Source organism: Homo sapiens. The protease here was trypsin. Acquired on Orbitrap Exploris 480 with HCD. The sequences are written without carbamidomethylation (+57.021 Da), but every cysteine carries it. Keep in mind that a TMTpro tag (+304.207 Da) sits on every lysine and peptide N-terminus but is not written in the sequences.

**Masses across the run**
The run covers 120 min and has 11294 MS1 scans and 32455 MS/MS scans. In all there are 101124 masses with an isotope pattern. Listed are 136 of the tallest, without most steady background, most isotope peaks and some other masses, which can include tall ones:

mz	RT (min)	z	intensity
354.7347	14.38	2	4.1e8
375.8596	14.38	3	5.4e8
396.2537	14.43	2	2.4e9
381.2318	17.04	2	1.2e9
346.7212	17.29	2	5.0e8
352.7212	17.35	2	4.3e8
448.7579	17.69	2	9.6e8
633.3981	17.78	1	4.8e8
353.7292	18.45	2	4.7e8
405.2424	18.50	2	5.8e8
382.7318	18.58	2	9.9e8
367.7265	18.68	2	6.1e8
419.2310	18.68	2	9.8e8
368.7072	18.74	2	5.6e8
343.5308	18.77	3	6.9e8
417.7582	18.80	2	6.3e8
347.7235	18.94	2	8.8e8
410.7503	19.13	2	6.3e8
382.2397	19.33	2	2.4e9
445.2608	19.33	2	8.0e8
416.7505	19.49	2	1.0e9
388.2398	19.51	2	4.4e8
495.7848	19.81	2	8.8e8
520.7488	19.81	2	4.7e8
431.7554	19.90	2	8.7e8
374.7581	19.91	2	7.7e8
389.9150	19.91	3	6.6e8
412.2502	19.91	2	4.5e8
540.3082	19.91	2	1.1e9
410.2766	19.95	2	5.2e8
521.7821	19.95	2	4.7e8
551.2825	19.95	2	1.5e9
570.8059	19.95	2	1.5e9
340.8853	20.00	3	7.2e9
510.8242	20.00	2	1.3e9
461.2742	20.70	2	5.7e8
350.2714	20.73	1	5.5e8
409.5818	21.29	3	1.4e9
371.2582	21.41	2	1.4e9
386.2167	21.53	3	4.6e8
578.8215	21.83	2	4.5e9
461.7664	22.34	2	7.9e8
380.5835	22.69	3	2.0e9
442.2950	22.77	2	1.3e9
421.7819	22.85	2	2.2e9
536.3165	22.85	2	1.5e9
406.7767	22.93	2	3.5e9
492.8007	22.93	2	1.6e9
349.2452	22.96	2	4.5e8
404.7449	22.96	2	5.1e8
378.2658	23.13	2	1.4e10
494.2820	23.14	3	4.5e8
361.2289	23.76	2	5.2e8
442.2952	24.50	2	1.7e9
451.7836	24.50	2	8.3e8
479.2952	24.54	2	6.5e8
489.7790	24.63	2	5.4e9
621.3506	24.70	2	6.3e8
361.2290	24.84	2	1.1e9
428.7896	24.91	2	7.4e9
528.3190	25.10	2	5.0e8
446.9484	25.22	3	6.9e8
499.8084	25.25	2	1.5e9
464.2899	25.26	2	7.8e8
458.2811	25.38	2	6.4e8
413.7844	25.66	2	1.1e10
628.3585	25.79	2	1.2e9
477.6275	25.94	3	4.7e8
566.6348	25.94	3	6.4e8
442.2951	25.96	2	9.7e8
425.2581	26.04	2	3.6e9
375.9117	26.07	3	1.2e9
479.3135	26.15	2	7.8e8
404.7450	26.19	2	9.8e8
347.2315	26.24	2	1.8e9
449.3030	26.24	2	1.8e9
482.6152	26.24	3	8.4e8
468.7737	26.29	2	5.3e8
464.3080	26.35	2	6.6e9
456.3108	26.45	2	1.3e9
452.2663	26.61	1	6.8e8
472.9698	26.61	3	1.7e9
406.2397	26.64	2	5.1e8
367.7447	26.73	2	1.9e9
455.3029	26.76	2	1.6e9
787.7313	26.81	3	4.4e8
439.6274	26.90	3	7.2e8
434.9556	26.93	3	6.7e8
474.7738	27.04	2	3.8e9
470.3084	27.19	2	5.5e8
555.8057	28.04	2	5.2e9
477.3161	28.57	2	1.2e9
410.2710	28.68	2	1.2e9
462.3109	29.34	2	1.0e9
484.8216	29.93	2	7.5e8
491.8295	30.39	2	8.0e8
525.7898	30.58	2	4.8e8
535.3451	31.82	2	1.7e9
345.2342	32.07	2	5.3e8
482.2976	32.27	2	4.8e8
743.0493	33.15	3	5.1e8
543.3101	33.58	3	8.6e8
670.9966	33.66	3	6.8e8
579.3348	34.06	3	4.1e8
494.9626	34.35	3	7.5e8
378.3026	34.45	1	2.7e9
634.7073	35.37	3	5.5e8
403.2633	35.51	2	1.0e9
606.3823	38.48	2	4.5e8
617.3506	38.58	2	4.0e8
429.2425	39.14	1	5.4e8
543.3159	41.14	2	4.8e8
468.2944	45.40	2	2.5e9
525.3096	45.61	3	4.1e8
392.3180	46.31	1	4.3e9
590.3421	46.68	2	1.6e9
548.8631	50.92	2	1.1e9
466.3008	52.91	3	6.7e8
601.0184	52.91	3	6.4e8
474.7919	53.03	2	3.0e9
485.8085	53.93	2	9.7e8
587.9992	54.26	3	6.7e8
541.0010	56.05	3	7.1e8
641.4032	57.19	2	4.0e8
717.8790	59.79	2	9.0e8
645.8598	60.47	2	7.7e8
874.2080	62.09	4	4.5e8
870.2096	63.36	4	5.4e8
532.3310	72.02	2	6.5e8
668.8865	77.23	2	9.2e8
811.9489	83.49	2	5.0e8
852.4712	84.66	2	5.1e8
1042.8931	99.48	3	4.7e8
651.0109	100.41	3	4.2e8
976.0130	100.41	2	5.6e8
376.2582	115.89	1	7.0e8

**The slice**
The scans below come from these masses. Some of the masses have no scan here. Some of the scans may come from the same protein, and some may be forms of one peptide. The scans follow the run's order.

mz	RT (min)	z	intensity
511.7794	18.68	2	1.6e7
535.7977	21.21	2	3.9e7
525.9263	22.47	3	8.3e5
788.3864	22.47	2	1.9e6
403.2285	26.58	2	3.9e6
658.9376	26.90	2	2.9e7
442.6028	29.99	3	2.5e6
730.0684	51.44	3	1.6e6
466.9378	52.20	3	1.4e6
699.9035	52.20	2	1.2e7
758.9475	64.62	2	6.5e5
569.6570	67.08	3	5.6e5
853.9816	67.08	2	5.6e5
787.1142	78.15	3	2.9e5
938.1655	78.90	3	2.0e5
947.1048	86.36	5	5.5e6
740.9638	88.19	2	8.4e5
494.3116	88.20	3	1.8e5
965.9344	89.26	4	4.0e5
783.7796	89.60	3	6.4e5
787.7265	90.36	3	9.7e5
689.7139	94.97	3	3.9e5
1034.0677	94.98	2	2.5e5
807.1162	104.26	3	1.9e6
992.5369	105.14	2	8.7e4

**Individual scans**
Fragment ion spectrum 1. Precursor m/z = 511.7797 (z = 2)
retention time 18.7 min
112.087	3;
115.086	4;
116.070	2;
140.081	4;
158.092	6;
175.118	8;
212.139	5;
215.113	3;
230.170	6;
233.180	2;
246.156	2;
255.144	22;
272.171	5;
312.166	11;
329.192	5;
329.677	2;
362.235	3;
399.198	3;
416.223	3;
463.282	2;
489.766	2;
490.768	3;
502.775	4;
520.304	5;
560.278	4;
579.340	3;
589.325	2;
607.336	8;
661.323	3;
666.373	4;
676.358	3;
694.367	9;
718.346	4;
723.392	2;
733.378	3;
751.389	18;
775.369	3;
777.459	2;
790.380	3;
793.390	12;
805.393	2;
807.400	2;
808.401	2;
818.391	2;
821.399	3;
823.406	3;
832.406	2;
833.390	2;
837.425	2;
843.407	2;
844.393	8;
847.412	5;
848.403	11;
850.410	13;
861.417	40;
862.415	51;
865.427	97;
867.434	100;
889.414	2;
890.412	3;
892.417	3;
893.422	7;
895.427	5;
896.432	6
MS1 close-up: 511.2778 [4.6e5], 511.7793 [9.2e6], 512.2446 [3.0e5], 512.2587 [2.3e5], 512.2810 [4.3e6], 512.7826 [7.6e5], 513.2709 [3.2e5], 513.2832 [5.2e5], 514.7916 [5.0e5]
Annotation: imm. R-NH3 112.087, y1-NH3 158.092, y1 175.118, y2-NH3 255.144, y2 272.171, y3-NH3 312.166, y3 329.192, b1 362.235, y4-NH3 399.198, y4 416.223, b2 463.282, precursor-H2O^2 502.775, b3 520.304, y6 560.278, a4 579.340, b4-H2O 589.325, b4 607.336, y7 661.323, a5 666.373, b5-H2O 676.358, b5 694.367, a6 723.392, b6-H2O 733.378, b6 751.389
Candidate peptides:
1. GTGSSGPR (99%)

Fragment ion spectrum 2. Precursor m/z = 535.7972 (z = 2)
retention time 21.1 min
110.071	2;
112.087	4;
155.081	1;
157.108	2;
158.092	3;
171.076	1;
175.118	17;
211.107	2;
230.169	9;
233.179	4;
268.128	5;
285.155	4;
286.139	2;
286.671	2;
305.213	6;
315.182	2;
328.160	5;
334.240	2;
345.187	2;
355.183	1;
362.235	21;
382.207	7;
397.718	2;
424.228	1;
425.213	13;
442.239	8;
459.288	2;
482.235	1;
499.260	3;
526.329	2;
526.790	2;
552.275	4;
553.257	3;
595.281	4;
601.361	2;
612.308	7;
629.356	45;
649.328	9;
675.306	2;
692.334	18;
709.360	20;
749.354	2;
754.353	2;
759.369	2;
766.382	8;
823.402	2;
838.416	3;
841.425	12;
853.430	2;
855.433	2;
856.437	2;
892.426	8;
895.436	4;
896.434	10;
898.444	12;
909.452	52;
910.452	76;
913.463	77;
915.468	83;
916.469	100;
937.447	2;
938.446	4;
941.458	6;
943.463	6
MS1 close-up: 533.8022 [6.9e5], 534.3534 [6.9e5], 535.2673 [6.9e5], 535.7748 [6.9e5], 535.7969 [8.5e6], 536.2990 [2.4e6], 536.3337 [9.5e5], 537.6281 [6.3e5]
Annotation: imm. R-NH3 112.087, y1-H2O 157.108, y1-NH3 158.092, y1 175.118, PP(ox)G internal 268.128, cleaved tag 305.213, y3-NH3 328.160, a1 334.240, y3 345.187, y7^2 355.183, b1 362.235, y4-H2O 424.228, y4-NH3 425.213, y4 442.239, b2 459.288, y5-NH3 482.235, y5 499.260, precursor-H2O^2 526.790, y6-NH3 595.281, a4 601.361, y6 612.308, b4 629.356, y7-NH3 692.334, y7 709.360
Candidate peptides:
1. GPP(ox)GPP(ox)GR (75%)

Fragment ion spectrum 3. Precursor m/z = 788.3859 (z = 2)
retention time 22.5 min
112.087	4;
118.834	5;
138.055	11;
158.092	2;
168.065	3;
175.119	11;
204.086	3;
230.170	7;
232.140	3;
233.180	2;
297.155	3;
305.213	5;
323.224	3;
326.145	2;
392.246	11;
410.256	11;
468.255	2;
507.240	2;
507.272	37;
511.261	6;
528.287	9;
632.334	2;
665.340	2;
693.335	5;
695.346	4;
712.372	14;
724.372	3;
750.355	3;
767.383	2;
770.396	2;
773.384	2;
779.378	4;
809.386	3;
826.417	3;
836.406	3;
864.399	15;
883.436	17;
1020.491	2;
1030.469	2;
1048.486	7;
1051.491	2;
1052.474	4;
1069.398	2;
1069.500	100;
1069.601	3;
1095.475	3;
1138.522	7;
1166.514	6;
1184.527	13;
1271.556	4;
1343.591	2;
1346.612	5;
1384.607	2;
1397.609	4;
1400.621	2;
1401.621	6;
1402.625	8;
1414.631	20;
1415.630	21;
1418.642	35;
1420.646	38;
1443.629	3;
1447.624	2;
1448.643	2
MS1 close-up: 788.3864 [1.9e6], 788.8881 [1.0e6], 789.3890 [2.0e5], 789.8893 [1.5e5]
Annotation: imm. R-NH3 112.087, y1-NH3 158.092, y1 175.119, y2 232.140, PAQ internal 297.155, cleaved tag 305.213, b1 392.246, b2 507.272, y5-NH3 511.261, y5 528.287, a4 665.340, b4 693.335, y7-NH3 695.346, y7 712.372, b5 750.355, precursor-H2O^2 779.378, y8-NH3 809.386, y8 826.417, a6 836.406, b6 864.399, y9 883.436, a8 1020.491, b8-H2O 1030.469, b8 1048.486, y11-H2O 1051.491, y11-NH3 1052.474, y11 1069.500, y12-H2O 1166.514, y12 1184.527
Candidate peptides:
1. SDGEGNPSPAQGR (99%)

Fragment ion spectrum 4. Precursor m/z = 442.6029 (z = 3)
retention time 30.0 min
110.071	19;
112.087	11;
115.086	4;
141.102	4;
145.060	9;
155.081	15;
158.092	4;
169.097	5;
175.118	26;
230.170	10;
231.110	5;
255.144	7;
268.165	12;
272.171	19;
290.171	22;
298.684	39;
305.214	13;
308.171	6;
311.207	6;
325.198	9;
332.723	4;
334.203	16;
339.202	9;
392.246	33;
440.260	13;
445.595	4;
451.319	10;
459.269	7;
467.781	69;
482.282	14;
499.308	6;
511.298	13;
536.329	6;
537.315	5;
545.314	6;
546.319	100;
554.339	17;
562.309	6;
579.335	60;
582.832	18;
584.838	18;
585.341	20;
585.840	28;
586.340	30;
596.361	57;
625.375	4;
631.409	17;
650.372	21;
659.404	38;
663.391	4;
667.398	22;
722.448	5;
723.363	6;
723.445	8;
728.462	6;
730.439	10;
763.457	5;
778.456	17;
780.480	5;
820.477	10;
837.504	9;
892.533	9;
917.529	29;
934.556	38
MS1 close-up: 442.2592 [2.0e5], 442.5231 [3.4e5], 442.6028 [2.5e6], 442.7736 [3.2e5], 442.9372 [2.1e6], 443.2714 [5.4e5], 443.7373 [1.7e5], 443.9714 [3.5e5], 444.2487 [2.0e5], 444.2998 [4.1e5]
Annotation: imm. R-NH3 112.087, AP-CO internal 141.102, PG internal 155.081, y1-NH3 158.092, AP internal 169.097, y1 175.118, y2-NH3 255.144, PGL internal 268.165, y2 272.171, y5-NH3^2 290.171, y5^2 298.684, cleaved tag 305.214, PAR internal 325.198, y6^2 334.203, PGLA internal 339.202, b1 392.246, y9-NH3^2 459.269, y9^2 467.781, y4-NH3 482.282, y4 499.308, b3 546.319, y5-NH3 579.335, y5 596.361, a4 631.409, y6-NH3 650.372, b4 659.404, y6 667.398, b5 730.439, y7-NH3 763.457, y7 780.480, y8-NH3 820.477, y8 837.504, y9-NH3 917.529, y9 934.556
Candidate peptides:
1. SPGLAPARPR (99%)

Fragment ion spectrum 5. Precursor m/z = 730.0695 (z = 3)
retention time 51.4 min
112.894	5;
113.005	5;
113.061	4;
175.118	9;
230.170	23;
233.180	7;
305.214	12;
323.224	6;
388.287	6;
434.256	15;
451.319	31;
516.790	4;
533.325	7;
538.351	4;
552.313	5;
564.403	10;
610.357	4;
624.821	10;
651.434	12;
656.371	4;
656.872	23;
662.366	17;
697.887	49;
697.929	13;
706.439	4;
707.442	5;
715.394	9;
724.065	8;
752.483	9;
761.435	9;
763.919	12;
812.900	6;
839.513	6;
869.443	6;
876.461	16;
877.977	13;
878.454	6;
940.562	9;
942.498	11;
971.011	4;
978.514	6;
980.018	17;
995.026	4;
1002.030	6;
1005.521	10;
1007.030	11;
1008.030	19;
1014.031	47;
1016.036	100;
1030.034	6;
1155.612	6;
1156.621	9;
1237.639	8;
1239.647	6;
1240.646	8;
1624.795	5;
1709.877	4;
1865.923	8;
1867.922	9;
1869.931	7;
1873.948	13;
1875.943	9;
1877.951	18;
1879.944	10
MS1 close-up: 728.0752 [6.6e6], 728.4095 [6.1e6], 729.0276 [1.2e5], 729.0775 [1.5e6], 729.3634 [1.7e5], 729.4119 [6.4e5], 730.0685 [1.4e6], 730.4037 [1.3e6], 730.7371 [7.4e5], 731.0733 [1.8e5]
Annotation: cleaved tag 305.214, b1 434.256, y1 451.319, b2 533.325, y2 564.403, b8^2 624.821, y3 651.434, y9^2 656.872, b3 662.366, precursor-H2O^3 724.065, y4 752.483, b4 761.435, y11^2 763.919, b12^2 812.900, y5 839.513, b13^2 869.443, b5 876.461, y13^2 877.977, y6 940.562, b12 1624.795
Candidate peptides:
1. EVEVDRSETSTSLK (99%)

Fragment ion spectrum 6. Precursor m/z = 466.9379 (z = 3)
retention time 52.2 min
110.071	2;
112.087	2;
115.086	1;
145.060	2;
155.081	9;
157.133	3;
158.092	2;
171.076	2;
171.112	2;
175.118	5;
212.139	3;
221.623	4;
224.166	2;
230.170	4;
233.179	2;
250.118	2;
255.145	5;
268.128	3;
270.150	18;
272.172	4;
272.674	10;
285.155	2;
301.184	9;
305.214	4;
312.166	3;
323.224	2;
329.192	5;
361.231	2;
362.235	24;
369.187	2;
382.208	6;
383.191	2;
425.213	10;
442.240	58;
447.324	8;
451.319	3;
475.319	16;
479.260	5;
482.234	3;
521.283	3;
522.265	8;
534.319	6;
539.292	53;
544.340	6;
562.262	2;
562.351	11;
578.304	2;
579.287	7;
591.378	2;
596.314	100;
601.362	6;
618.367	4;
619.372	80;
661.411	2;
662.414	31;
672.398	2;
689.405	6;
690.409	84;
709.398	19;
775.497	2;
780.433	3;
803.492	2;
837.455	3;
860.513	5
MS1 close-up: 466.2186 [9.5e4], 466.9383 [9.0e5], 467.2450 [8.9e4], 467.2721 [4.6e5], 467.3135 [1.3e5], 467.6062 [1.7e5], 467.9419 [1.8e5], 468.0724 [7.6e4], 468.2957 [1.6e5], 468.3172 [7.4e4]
Annotation: imm. R-NH3 112.087, SG internal 145.060, GP internal 155.081, y1-NH3 158.092, P(ox)G internal 171.076, IG internal 171.112, y1 175.118, y4^2 221.623, y2-NH3 255.145, GPP(ox) internal 268.128, y5^2 270.150, y2 272.172, cleaved tag 305.214, y3-NH3 312.166, y3 329.192, b1 362.235, y8-NH3^2 382.208, y4-NH3 425.213, y4 442.240, a2 447.324, b2 475.319, y5-NH3 522.265, y5 539.292, b3-H2O 544.340, b3 562.351, y6-NH3 579.287, a4 591.378, y6 596.314, b4-H2O 601.362, b4 619.372, a5 662.414, b5-H2O 672.398, b5 690.409, y7 709.398, a6 775.497, y8 780.433, b6 803.492, y9 837.455, b7 860.513
Candidate peptides:
1. GISGAIGPP(ox)GPR (90%)

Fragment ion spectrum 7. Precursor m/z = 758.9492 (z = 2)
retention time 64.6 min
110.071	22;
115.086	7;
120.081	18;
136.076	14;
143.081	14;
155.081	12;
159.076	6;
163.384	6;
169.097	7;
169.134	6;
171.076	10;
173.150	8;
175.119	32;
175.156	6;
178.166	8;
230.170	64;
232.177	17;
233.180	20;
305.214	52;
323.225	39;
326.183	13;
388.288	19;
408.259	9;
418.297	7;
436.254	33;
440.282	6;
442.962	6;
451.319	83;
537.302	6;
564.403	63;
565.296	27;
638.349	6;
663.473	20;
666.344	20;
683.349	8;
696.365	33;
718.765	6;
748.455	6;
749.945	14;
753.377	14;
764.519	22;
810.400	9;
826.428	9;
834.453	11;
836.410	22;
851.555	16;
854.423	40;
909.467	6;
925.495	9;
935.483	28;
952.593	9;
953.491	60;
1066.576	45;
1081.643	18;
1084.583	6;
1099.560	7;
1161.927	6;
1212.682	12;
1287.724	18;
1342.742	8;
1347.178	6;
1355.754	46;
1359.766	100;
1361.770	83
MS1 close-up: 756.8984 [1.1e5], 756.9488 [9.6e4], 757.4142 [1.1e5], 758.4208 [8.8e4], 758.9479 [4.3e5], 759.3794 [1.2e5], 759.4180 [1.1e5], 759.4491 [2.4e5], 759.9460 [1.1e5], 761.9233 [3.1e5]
Annotation: cleaved tag 305.214, a1 408.259, b1 436.254, y1 451.319, a2 537.302, y2 564.403, b2 565.296, a3 638.349, y3 663.473, b3 666.344, precursor-H2O^2 749.945, b4 753.377, y4 764.519, a5 826.428, b5-H2O 836.410, y5 851.555, b5 854.423, a6 925.495, b6-H2O 935.483, y6 952.593, b6 953.491, b7 1066.576, y7 1081.643
Candidate peptides:
1. METSTVLK (99%)

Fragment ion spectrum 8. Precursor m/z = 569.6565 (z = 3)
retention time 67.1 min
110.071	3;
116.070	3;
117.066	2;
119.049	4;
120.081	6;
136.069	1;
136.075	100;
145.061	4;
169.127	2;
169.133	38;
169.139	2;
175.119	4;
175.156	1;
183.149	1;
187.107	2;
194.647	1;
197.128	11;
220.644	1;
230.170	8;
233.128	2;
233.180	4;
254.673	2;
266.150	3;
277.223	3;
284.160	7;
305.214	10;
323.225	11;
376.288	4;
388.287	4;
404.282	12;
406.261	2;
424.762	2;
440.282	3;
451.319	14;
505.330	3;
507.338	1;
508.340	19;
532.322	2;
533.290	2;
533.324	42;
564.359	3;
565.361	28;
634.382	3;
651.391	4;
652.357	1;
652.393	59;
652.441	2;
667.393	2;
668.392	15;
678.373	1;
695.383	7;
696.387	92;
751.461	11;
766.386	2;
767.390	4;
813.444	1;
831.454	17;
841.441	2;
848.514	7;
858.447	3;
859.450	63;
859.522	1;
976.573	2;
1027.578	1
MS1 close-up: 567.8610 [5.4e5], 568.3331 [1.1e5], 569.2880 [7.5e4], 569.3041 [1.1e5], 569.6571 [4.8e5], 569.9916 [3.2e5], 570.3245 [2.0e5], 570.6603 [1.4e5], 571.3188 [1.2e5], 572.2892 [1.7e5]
Annotation: SG-CO internal 117.066, imm. Y 136.075, SG internal 145.061, PV-CO internal 169.133, VS internal 187.107, PV internal 197.128, y2^2 254.673, PVS-H2O internal 266.150, PVS internal 284.160, cleaved tag 305.214, a1 376.288, b1 404.282, y6^2 424.762, y1 451.319, a2 505.330, y2 508.340, b2 533.324, y3 565.361, y4-H2O 634.382, y4 652.393, a3 668.392, b3-H2O 678.373, b3 696.387, y5 751.461, a4 831.454, b4-H2O 841.441, y6 848.514, b4 859.450
Candidate peptides:
1. VEYYPVSGGK (99%)

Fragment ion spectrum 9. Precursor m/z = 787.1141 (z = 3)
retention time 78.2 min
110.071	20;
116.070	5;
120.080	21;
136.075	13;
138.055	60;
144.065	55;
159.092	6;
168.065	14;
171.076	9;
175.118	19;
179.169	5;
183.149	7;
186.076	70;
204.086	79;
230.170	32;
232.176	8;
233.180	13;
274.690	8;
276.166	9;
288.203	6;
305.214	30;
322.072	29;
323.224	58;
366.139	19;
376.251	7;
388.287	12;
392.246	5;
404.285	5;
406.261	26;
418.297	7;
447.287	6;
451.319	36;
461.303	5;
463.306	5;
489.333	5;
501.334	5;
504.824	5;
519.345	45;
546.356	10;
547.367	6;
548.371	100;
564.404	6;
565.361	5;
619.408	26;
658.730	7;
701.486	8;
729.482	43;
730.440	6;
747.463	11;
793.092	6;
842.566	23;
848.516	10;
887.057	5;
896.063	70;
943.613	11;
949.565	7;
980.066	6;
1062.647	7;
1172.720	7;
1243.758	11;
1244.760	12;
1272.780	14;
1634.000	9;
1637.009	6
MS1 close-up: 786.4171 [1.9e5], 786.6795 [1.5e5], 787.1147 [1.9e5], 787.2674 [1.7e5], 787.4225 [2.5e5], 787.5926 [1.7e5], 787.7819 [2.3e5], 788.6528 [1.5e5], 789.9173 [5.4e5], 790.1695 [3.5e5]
Annotation: oxonium HexNAc fragment 138.055, oxonium HexNAc fragment 144.065, oxonium HexNAc-2H2O 168.065, oxonium HexNAc-H2O 186.076, oxonium HexNAc 204.086, y2^2 274.690, cleaved tag 305.214, oxonium HexHexNAc 366.139, b1 406.261, y1 451.319, b2-H2O 501.334, b2 519.345, y2 548.371, y3 619.408, a4 701.486, b4 729.482, y4-NH3 730.440, y4 747.463, b5 842.566, y5 848.516, Y0^2 896.063, b6 943.613, y6 949.565, y7 1062.647, b8 1172.720, b9 1243.758, b9 iso1 1244.760, y9 1272.780
Candidate peptides:
1. TLPILTTQAPK, carrying O-linked sugar of composition HexNAc2Hex1 (+568.212 Da) at an undetermined site (90%)

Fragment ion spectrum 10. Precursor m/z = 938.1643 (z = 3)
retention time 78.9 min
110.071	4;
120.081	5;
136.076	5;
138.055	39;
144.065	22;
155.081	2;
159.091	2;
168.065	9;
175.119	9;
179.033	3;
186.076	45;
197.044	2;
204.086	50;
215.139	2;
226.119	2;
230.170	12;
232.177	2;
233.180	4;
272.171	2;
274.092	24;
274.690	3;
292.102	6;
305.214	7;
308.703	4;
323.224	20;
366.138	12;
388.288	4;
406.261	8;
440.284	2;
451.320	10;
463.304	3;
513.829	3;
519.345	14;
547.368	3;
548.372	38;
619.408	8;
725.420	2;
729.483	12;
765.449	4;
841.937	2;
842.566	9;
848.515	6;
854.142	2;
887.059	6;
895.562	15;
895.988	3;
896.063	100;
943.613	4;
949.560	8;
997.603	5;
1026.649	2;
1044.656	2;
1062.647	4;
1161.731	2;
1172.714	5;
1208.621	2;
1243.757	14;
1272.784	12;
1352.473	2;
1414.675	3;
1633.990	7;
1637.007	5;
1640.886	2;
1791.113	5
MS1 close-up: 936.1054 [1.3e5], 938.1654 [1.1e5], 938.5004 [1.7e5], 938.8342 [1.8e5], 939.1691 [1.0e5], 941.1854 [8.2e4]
Annotation: oxonium HexNAc fragment 138.055, oxonium HexNAc fragment 144.065, oxonium HexNAc-2H2O 168.065, oxonium HexNAc-H2O 186.076, oxonium HexNAc 204.086, LT internal 215.139, oxonium NeuAc-H2O 274.092, y2^2 274.690, oxonium NeuAc 292.102, cleaved tag 305.214, oxonium HexHexNAc 366.138, b1 406.261, y1 451.320, b2 519.345, y2 548.372, y3 619.408, b4 729.483, b5 842.566, y5 848.515, Y0^2 896.063, b6 943.613, y6 949.560, Y1^2 997.603, b7-H2O 1026.649, b7 1044.656, y7 1062.647, b8 1172.714, b9 1243.757, y9 1272.784, Y0 1791.113
Candidate peptides:
1. TLPILTTQAPK with O-linked sugar of composition HexNAc2Hex2NeuAc1 (+1021.360 Da) (unlocalised) (90%)

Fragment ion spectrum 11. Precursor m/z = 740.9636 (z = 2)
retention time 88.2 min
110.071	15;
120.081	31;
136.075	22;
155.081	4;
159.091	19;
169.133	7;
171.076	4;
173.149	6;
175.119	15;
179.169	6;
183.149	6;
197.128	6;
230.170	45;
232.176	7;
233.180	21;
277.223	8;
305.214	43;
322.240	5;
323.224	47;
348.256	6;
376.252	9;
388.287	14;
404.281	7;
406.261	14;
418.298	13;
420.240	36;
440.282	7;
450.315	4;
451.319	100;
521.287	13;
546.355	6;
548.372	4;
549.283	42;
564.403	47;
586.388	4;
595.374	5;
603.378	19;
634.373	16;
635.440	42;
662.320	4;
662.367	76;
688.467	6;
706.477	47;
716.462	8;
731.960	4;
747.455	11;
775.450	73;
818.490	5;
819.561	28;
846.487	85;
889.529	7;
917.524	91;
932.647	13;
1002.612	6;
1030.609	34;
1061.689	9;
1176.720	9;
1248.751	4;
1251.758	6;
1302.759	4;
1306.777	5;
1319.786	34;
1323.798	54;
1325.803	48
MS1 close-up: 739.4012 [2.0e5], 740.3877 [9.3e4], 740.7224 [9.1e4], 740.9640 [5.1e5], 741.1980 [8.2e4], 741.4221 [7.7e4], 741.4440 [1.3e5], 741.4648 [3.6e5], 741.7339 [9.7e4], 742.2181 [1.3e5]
Annotation: cleaved tag 305.214, b1 420.240, y1 451.319, a2 521.287, b2 549.283, y2 564.403, a3 634.373, y3 635.440, b3 662.367, y4-H2O 688.467, y4 706.477, precursor-H2O^2 731.960, a4 747.455, b4 775.450, a5 818.490, y5 819.561, b5 846.487, a6 889.529, b6 917.524, y6 932.647, a7 1002.612, b7 1030.609, y7 1061.689
Candidate peptides:
1. DELLAAIK (99%)

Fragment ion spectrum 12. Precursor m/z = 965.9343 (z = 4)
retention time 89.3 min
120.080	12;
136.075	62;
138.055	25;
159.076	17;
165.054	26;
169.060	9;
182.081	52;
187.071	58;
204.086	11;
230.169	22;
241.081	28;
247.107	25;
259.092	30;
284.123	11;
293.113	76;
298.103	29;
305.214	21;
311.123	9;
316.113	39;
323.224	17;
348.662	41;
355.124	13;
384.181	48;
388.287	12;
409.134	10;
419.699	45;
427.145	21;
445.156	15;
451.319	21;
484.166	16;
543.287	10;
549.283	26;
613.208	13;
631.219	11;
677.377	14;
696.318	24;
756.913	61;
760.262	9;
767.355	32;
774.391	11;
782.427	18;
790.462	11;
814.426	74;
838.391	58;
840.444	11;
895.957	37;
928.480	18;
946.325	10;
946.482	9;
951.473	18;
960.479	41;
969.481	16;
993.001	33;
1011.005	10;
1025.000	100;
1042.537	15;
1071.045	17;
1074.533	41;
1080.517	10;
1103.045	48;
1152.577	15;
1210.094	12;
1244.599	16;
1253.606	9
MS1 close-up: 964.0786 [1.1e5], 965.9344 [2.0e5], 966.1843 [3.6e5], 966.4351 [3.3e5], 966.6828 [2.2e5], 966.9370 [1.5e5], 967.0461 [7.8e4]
Annotation: imm. Y 136.075, EG-CO internal 159.076, EG-H2O internal 169.060, y1 182.081, EG internal 187.071, EE-H2O internal 241.081, EE internal 259.092, y2-H2O 293.113, EGE-H2O internal 298.103, cleaved tag 305.214, y2 311.123, EGE internal 316.113, EGEE internal 445.156, b2 549.283, EKD internal 677.377, b3 696.318, b8^2 756.913, b4 767.355, b5-CH4SO 774.391, LEKD internal 790.462, b9^2 814.426, b5 838.391, EKDY internal 840.444, b10^2 895.957, b6 951.473, b11^2 960.479, b12^2 1025.000, b13^2 1074.533, b7 1080.517, b14^2 1103.045, b15^2 1152.577, b16^2 1210.094, b17-H2O^2 1244.599, b17^2 1253.606
Candidate peptides:
1. EDM(ox)AALEKDYEEVGVDSVEGEGEEEGEEY (99%)

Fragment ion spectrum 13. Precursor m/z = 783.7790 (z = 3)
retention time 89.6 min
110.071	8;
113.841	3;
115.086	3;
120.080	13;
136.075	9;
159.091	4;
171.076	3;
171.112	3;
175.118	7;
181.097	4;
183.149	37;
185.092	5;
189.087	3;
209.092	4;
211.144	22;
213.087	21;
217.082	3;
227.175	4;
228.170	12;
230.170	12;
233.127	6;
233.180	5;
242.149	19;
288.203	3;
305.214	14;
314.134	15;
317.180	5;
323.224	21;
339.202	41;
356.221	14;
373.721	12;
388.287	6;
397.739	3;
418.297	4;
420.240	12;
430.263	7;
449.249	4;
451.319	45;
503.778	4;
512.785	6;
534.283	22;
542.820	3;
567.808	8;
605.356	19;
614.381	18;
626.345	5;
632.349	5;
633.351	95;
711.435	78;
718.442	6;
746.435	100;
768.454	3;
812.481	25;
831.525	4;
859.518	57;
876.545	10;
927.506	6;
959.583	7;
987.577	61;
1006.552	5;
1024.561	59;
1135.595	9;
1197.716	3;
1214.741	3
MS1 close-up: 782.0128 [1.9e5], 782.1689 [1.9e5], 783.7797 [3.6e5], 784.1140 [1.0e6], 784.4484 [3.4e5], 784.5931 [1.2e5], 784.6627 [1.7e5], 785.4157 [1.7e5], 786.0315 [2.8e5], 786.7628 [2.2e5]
Annotation: imm. Y 136.075, PL-CO internal 183.149, PD-CO internal 185.092, DT-CO internal 189.087, PL internal 211.144, PD internal 213.087, DT internal 217.082, IL internal 227.175, LQ internal 242.149, cleaved tag 305.214, PDT internal 314.134, LQP internal 339.202, y3^2 356.221, y4-H2O^2 397.739, b1 420.240, y1 451.319, y6-H2O^2 503.778, y6^2 512.785, b2 534.283, y7-H2O^2 567.808, a3 605.356, y2 614.381, b3 633.351, y3 711.435, a4 718.442, b4 746.435, y4 812.481, a5 831.525, b5 859.518, y5 927.506, a6 959.583, b6 987.577, y6-H2O 1006.552, y6 1024.561, y7-NH3 1135.595, b8 1197.716
Candidate peptides:
1. N(deam)NVILQPLQPDTPYK (95%)

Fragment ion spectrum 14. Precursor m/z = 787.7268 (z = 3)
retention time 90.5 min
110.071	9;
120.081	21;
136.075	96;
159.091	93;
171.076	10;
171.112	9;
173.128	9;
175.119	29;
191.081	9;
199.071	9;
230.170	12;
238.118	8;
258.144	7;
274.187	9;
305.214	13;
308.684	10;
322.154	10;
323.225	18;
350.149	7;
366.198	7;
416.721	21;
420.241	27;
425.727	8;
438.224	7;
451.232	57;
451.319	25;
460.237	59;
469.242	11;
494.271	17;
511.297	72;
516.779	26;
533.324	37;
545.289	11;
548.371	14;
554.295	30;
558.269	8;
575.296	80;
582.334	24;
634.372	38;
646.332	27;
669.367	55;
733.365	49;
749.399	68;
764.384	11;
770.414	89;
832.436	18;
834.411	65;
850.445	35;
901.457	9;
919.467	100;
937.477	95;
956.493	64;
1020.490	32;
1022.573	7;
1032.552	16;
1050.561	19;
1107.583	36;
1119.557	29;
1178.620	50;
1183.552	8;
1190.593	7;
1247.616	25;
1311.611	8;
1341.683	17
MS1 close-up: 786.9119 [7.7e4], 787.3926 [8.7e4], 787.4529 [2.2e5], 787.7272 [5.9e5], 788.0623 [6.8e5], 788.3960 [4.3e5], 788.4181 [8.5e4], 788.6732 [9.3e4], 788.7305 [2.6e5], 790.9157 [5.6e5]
Annotation: imm. Y 136.075, imm. W 159.091, IG internal 171.112, y1 175.119, SIG internal 258.144, y2 274.187, cleaved tag 305.214, YW-CO internal 322.154, YW internal 350.149, b1 420.241, y5-CH4SO 511.297, b2 533.324, y5-NH3 558.269, y5 575.296, y6-CH4SO 582.334, b3 634.372, y6 646.332, y7-CH4SO 669.367, y7 733.365, b4 749.399, y8-CH4SO 770.414, b5-H2O 832.436, y8 834.411, b5 850.445, b6-H2O 919.467, b6 937.477, y9-CH4SO 956.493, y9 1020.490, a7 1022.573, b7-H2O 1032.552, b7 1050.561, b8 1107.583, y10-CH4SO 1119.557, b9 1178.620, y10 1183.552, y11-CH4SO 1190.593, y12-CH4SO 1247.616, y12 1311.611, b10 1341.683
Candidate peptides:
1. DITDTSIGAYWTSAPGM(ox)VR (99%)

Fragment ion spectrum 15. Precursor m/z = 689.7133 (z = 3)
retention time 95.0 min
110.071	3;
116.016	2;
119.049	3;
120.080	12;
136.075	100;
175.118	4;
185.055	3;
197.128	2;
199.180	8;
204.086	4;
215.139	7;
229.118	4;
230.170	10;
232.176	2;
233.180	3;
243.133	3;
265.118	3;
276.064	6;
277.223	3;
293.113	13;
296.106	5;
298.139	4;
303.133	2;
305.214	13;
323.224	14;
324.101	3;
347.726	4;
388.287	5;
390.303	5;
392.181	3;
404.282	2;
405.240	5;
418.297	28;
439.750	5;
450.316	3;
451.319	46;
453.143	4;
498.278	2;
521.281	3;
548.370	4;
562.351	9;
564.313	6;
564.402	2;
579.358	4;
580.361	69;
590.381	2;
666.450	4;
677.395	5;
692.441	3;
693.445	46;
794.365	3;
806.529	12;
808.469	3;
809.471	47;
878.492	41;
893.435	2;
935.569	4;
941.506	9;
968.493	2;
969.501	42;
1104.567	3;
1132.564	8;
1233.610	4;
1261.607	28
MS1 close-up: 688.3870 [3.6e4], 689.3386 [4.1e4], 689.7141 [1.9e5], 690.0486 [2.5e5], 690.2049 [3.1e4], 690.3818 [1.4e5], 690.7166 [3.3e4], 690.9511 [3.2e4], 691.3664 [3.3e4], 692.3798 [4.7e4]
Annotation: imm. Y 136.075, EI-CO internal 215.139, ID internal 229.118, EI internal 243.133, YE-CO internal 265.118, DC internal 276.064, YE internal 293.113, CY-CO internal 296.106, cleaved tag 305.214, CY internal 324.101, a1 390.303, YID internal 392.181, b1 418.297, y1 451.319, CYE internal 453.143, y2-H2O 562.351, y2 580.361, a3 666.450, y3 693.445, y4 806.529, b4 809.471, y5 935.569, a5 941.506, b5 969.501, a6 1104.567, b6 1132.564, a7 1233.610, b7 1261.607
Candidate peptides:
1. IYIDCYEIIEK (99%)

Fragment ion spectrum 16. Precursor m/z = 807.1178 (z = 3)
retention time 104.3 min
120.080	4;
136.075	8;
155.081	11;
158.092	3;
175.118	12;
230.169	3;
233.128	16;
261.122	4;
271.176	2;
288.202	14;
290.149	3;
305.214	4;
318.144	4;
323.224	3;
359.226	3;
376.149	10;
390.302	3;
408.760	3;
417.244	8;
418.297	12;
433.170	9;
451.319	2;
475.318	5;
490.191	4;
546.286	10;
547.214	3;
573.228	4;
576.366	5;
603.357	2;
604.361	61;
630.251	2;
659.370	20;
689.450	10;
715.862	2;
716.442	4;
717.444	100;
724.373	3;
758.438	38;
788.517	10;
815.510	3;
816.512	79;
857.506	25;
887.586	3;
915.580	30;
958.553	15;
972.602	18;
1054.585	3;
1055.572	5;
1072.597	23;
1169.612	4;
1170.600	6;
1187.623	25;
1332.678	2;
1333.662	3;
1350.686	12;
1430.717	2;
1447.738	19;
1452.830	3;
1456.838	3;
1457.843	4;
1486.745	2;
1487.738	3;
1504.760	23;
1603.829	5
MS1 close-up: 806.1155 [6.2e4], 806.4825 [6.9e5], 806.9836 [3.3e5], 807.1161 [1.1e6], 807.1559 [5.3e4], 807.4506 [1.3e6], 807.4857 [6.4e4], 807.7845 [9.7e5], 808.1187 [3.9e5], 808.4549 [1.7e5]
Annotation: imm. Y 136.075, GP internal 155.081, y1-NH3 158.092, y1 175.118, PY-CO internal 233.128, PY internal 261.122, y2-NH3 271.176, y2 288.202, cleaved tag 305.214, GPY internal 318.144, PYD internal 376.149, a1 390.302, y3 417.244, b1 418.297, GPYD internal 433.170, b2 475.318, PYDN internal 490.191, y4 546.286, a3 576.366, b3 604.361, y5 659.370, a4 689.450, y12-NH3^2 715.862, b4 717.444, y12^2 724.373, y6 758.438, a5 788.517, b5 816.512, y7 857.506, a6 887.586, b6 915.580, y8 958.553, b7 972.602, y9-H2O 1054.585, y9-NH3 1055.572, y9 1072.597, y10-H2O 1169.612, y10-NH3 1170.600, y10 1187.623, y11-H2O 1332.678, y11-NH3 1333.662, y11 1350.686, y12-NH3 1430.717, y12 1447.738, y13-H2O 1486.745, y13-NH3 1487.738, y13 1504.760, y14 1603.829
Candidate peptides:
1. LGELVVGPYDNTVVLEELR (99%)

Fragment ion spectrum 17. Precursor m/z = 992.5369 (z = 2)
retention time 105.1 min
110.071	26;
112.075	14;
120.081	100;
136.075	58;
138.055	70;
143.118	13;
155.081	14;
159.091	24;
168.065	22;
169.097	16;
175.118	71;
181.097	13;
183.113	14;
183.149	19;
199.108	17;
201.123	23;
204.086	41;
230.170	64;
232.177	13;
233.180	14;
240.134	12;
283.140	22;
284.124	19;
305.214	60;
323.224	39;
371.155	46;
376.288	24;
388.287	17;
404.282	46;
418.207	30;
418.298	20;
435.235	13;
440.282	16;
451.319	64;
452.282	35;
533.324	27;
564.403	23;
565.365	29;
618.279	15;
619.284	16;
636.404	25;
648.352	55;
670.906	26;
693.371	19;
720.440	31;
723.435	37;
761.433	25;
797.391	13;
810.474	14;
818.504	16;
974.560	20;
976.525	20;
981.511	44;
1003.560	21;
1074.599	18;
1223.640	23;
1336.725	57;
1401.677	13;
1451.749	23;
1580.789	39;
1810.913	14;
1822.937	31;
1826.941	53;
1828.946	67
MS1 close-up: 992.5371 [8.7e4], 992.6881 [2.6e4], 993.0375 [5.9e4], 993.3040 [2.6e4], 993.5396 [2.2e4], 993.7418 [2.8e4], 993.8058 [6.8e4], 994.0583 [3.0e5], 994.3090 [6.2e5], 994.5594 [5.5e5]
Annotation: imm. F 120.081, imm. Y 136.075, y1 175.118, cleaved tag 305.214, a1 376.288, b1 404.282, y3-NH3 418.207, y3 435.235, b2 533.324, b3 648.352, b4 761.433, y6 797.391, y8 981.511, b6 1003.560, b7 1074.599, y10 1223.640, y11 1336.725, y12 1451.749, y13 1580.789
Candidate peptides:
1. VEDIIEAINTFPYR (99%)

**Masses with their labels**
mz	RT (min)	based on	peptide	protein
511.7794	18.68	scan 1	GTGSSGPR	COL12A1
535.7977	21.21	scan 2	GPP(ox)GPP(ox)GR (uncertain)	COL12A1 (or a close relative), if the peptide is right
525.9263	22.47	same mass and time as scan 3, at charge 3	SDGEGNPSPAQGR	COL12A1
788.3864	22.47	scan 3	SDGEGNPSPAQGR	COL12A1
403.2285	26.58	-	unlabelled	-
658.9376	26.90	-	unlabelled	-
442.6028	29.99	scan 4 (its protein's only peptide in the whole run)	SPGLAPARPR	EGFL7 (rests on one peptide)
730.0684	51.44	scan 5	EVEVDRSETSTSLK	COL12A1
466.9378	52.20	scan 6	GISGAIGPP(ox)GPR	COL12A1
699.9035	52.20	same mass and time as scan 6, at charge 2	GISGAIGPP(ox)GPR	COL12A1
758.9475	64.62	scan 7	METSTVLK	COL12A1
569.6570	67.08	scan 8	VEYYPVSGGK	COL12A1
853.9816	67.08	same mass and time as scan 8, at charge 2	VEYYPVSGGK	COL12A1
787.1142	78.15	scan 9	TLPILTTQAPK with O-linked sugar of composition HexNAc2Hex1 (+568.212 Da); the site is not settled	COL12A1
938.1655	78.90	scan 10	TLPILTTQAPK and O-linked sugar of composition HexNAc2Hex2NeuAc1 (+1021.360 Da), position not fixed by the fragments	COL12A1
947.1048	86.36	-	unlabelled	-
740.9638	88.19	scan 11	DELLAAIK	COL12A1
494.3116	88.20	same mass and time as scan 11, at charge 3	DELLAAIK	COL12A1
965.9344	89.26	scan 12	EDM(ox)AALEKDYEEVGVDSVEGEGEEEGEEY	TUBA1A (or a close relative)
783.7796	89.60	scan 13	N(deam)NVILQPLQPDTPYK	COL12A1
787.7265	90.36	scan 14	DITDTSIGAYWTSAPGM(ox)VR	COL12A1
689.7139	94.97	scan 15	IYIDCYEIIEK	COL12A1
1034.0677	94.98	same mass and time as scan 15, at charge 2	IYIDCYEIIEK	COL12A1
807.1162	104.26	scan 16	LGELVVGPYDNTVVLEELR	COL12A1
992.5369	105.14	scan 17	VEDIIEAINTFPYR	COL12A1

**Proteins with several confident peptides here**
- Scans 1, 3, 5, 6, 7, 8, 9, 10, 11, 13, 14, 15, 16 and 17: 13 peptides of Collagen alpha-1(XII) chain (COL12A1, Q99715). These scans cover residues 201-208, 500-513, 915-933, 1130-1148, 1417-1426, 1435-1442, 1609-1622, 1743-1753, 2009-2021, 2078-2092, 2662-2672, 2768-2779 and 2990-2997 of its 3063 residues. Scan 2 may belong here too.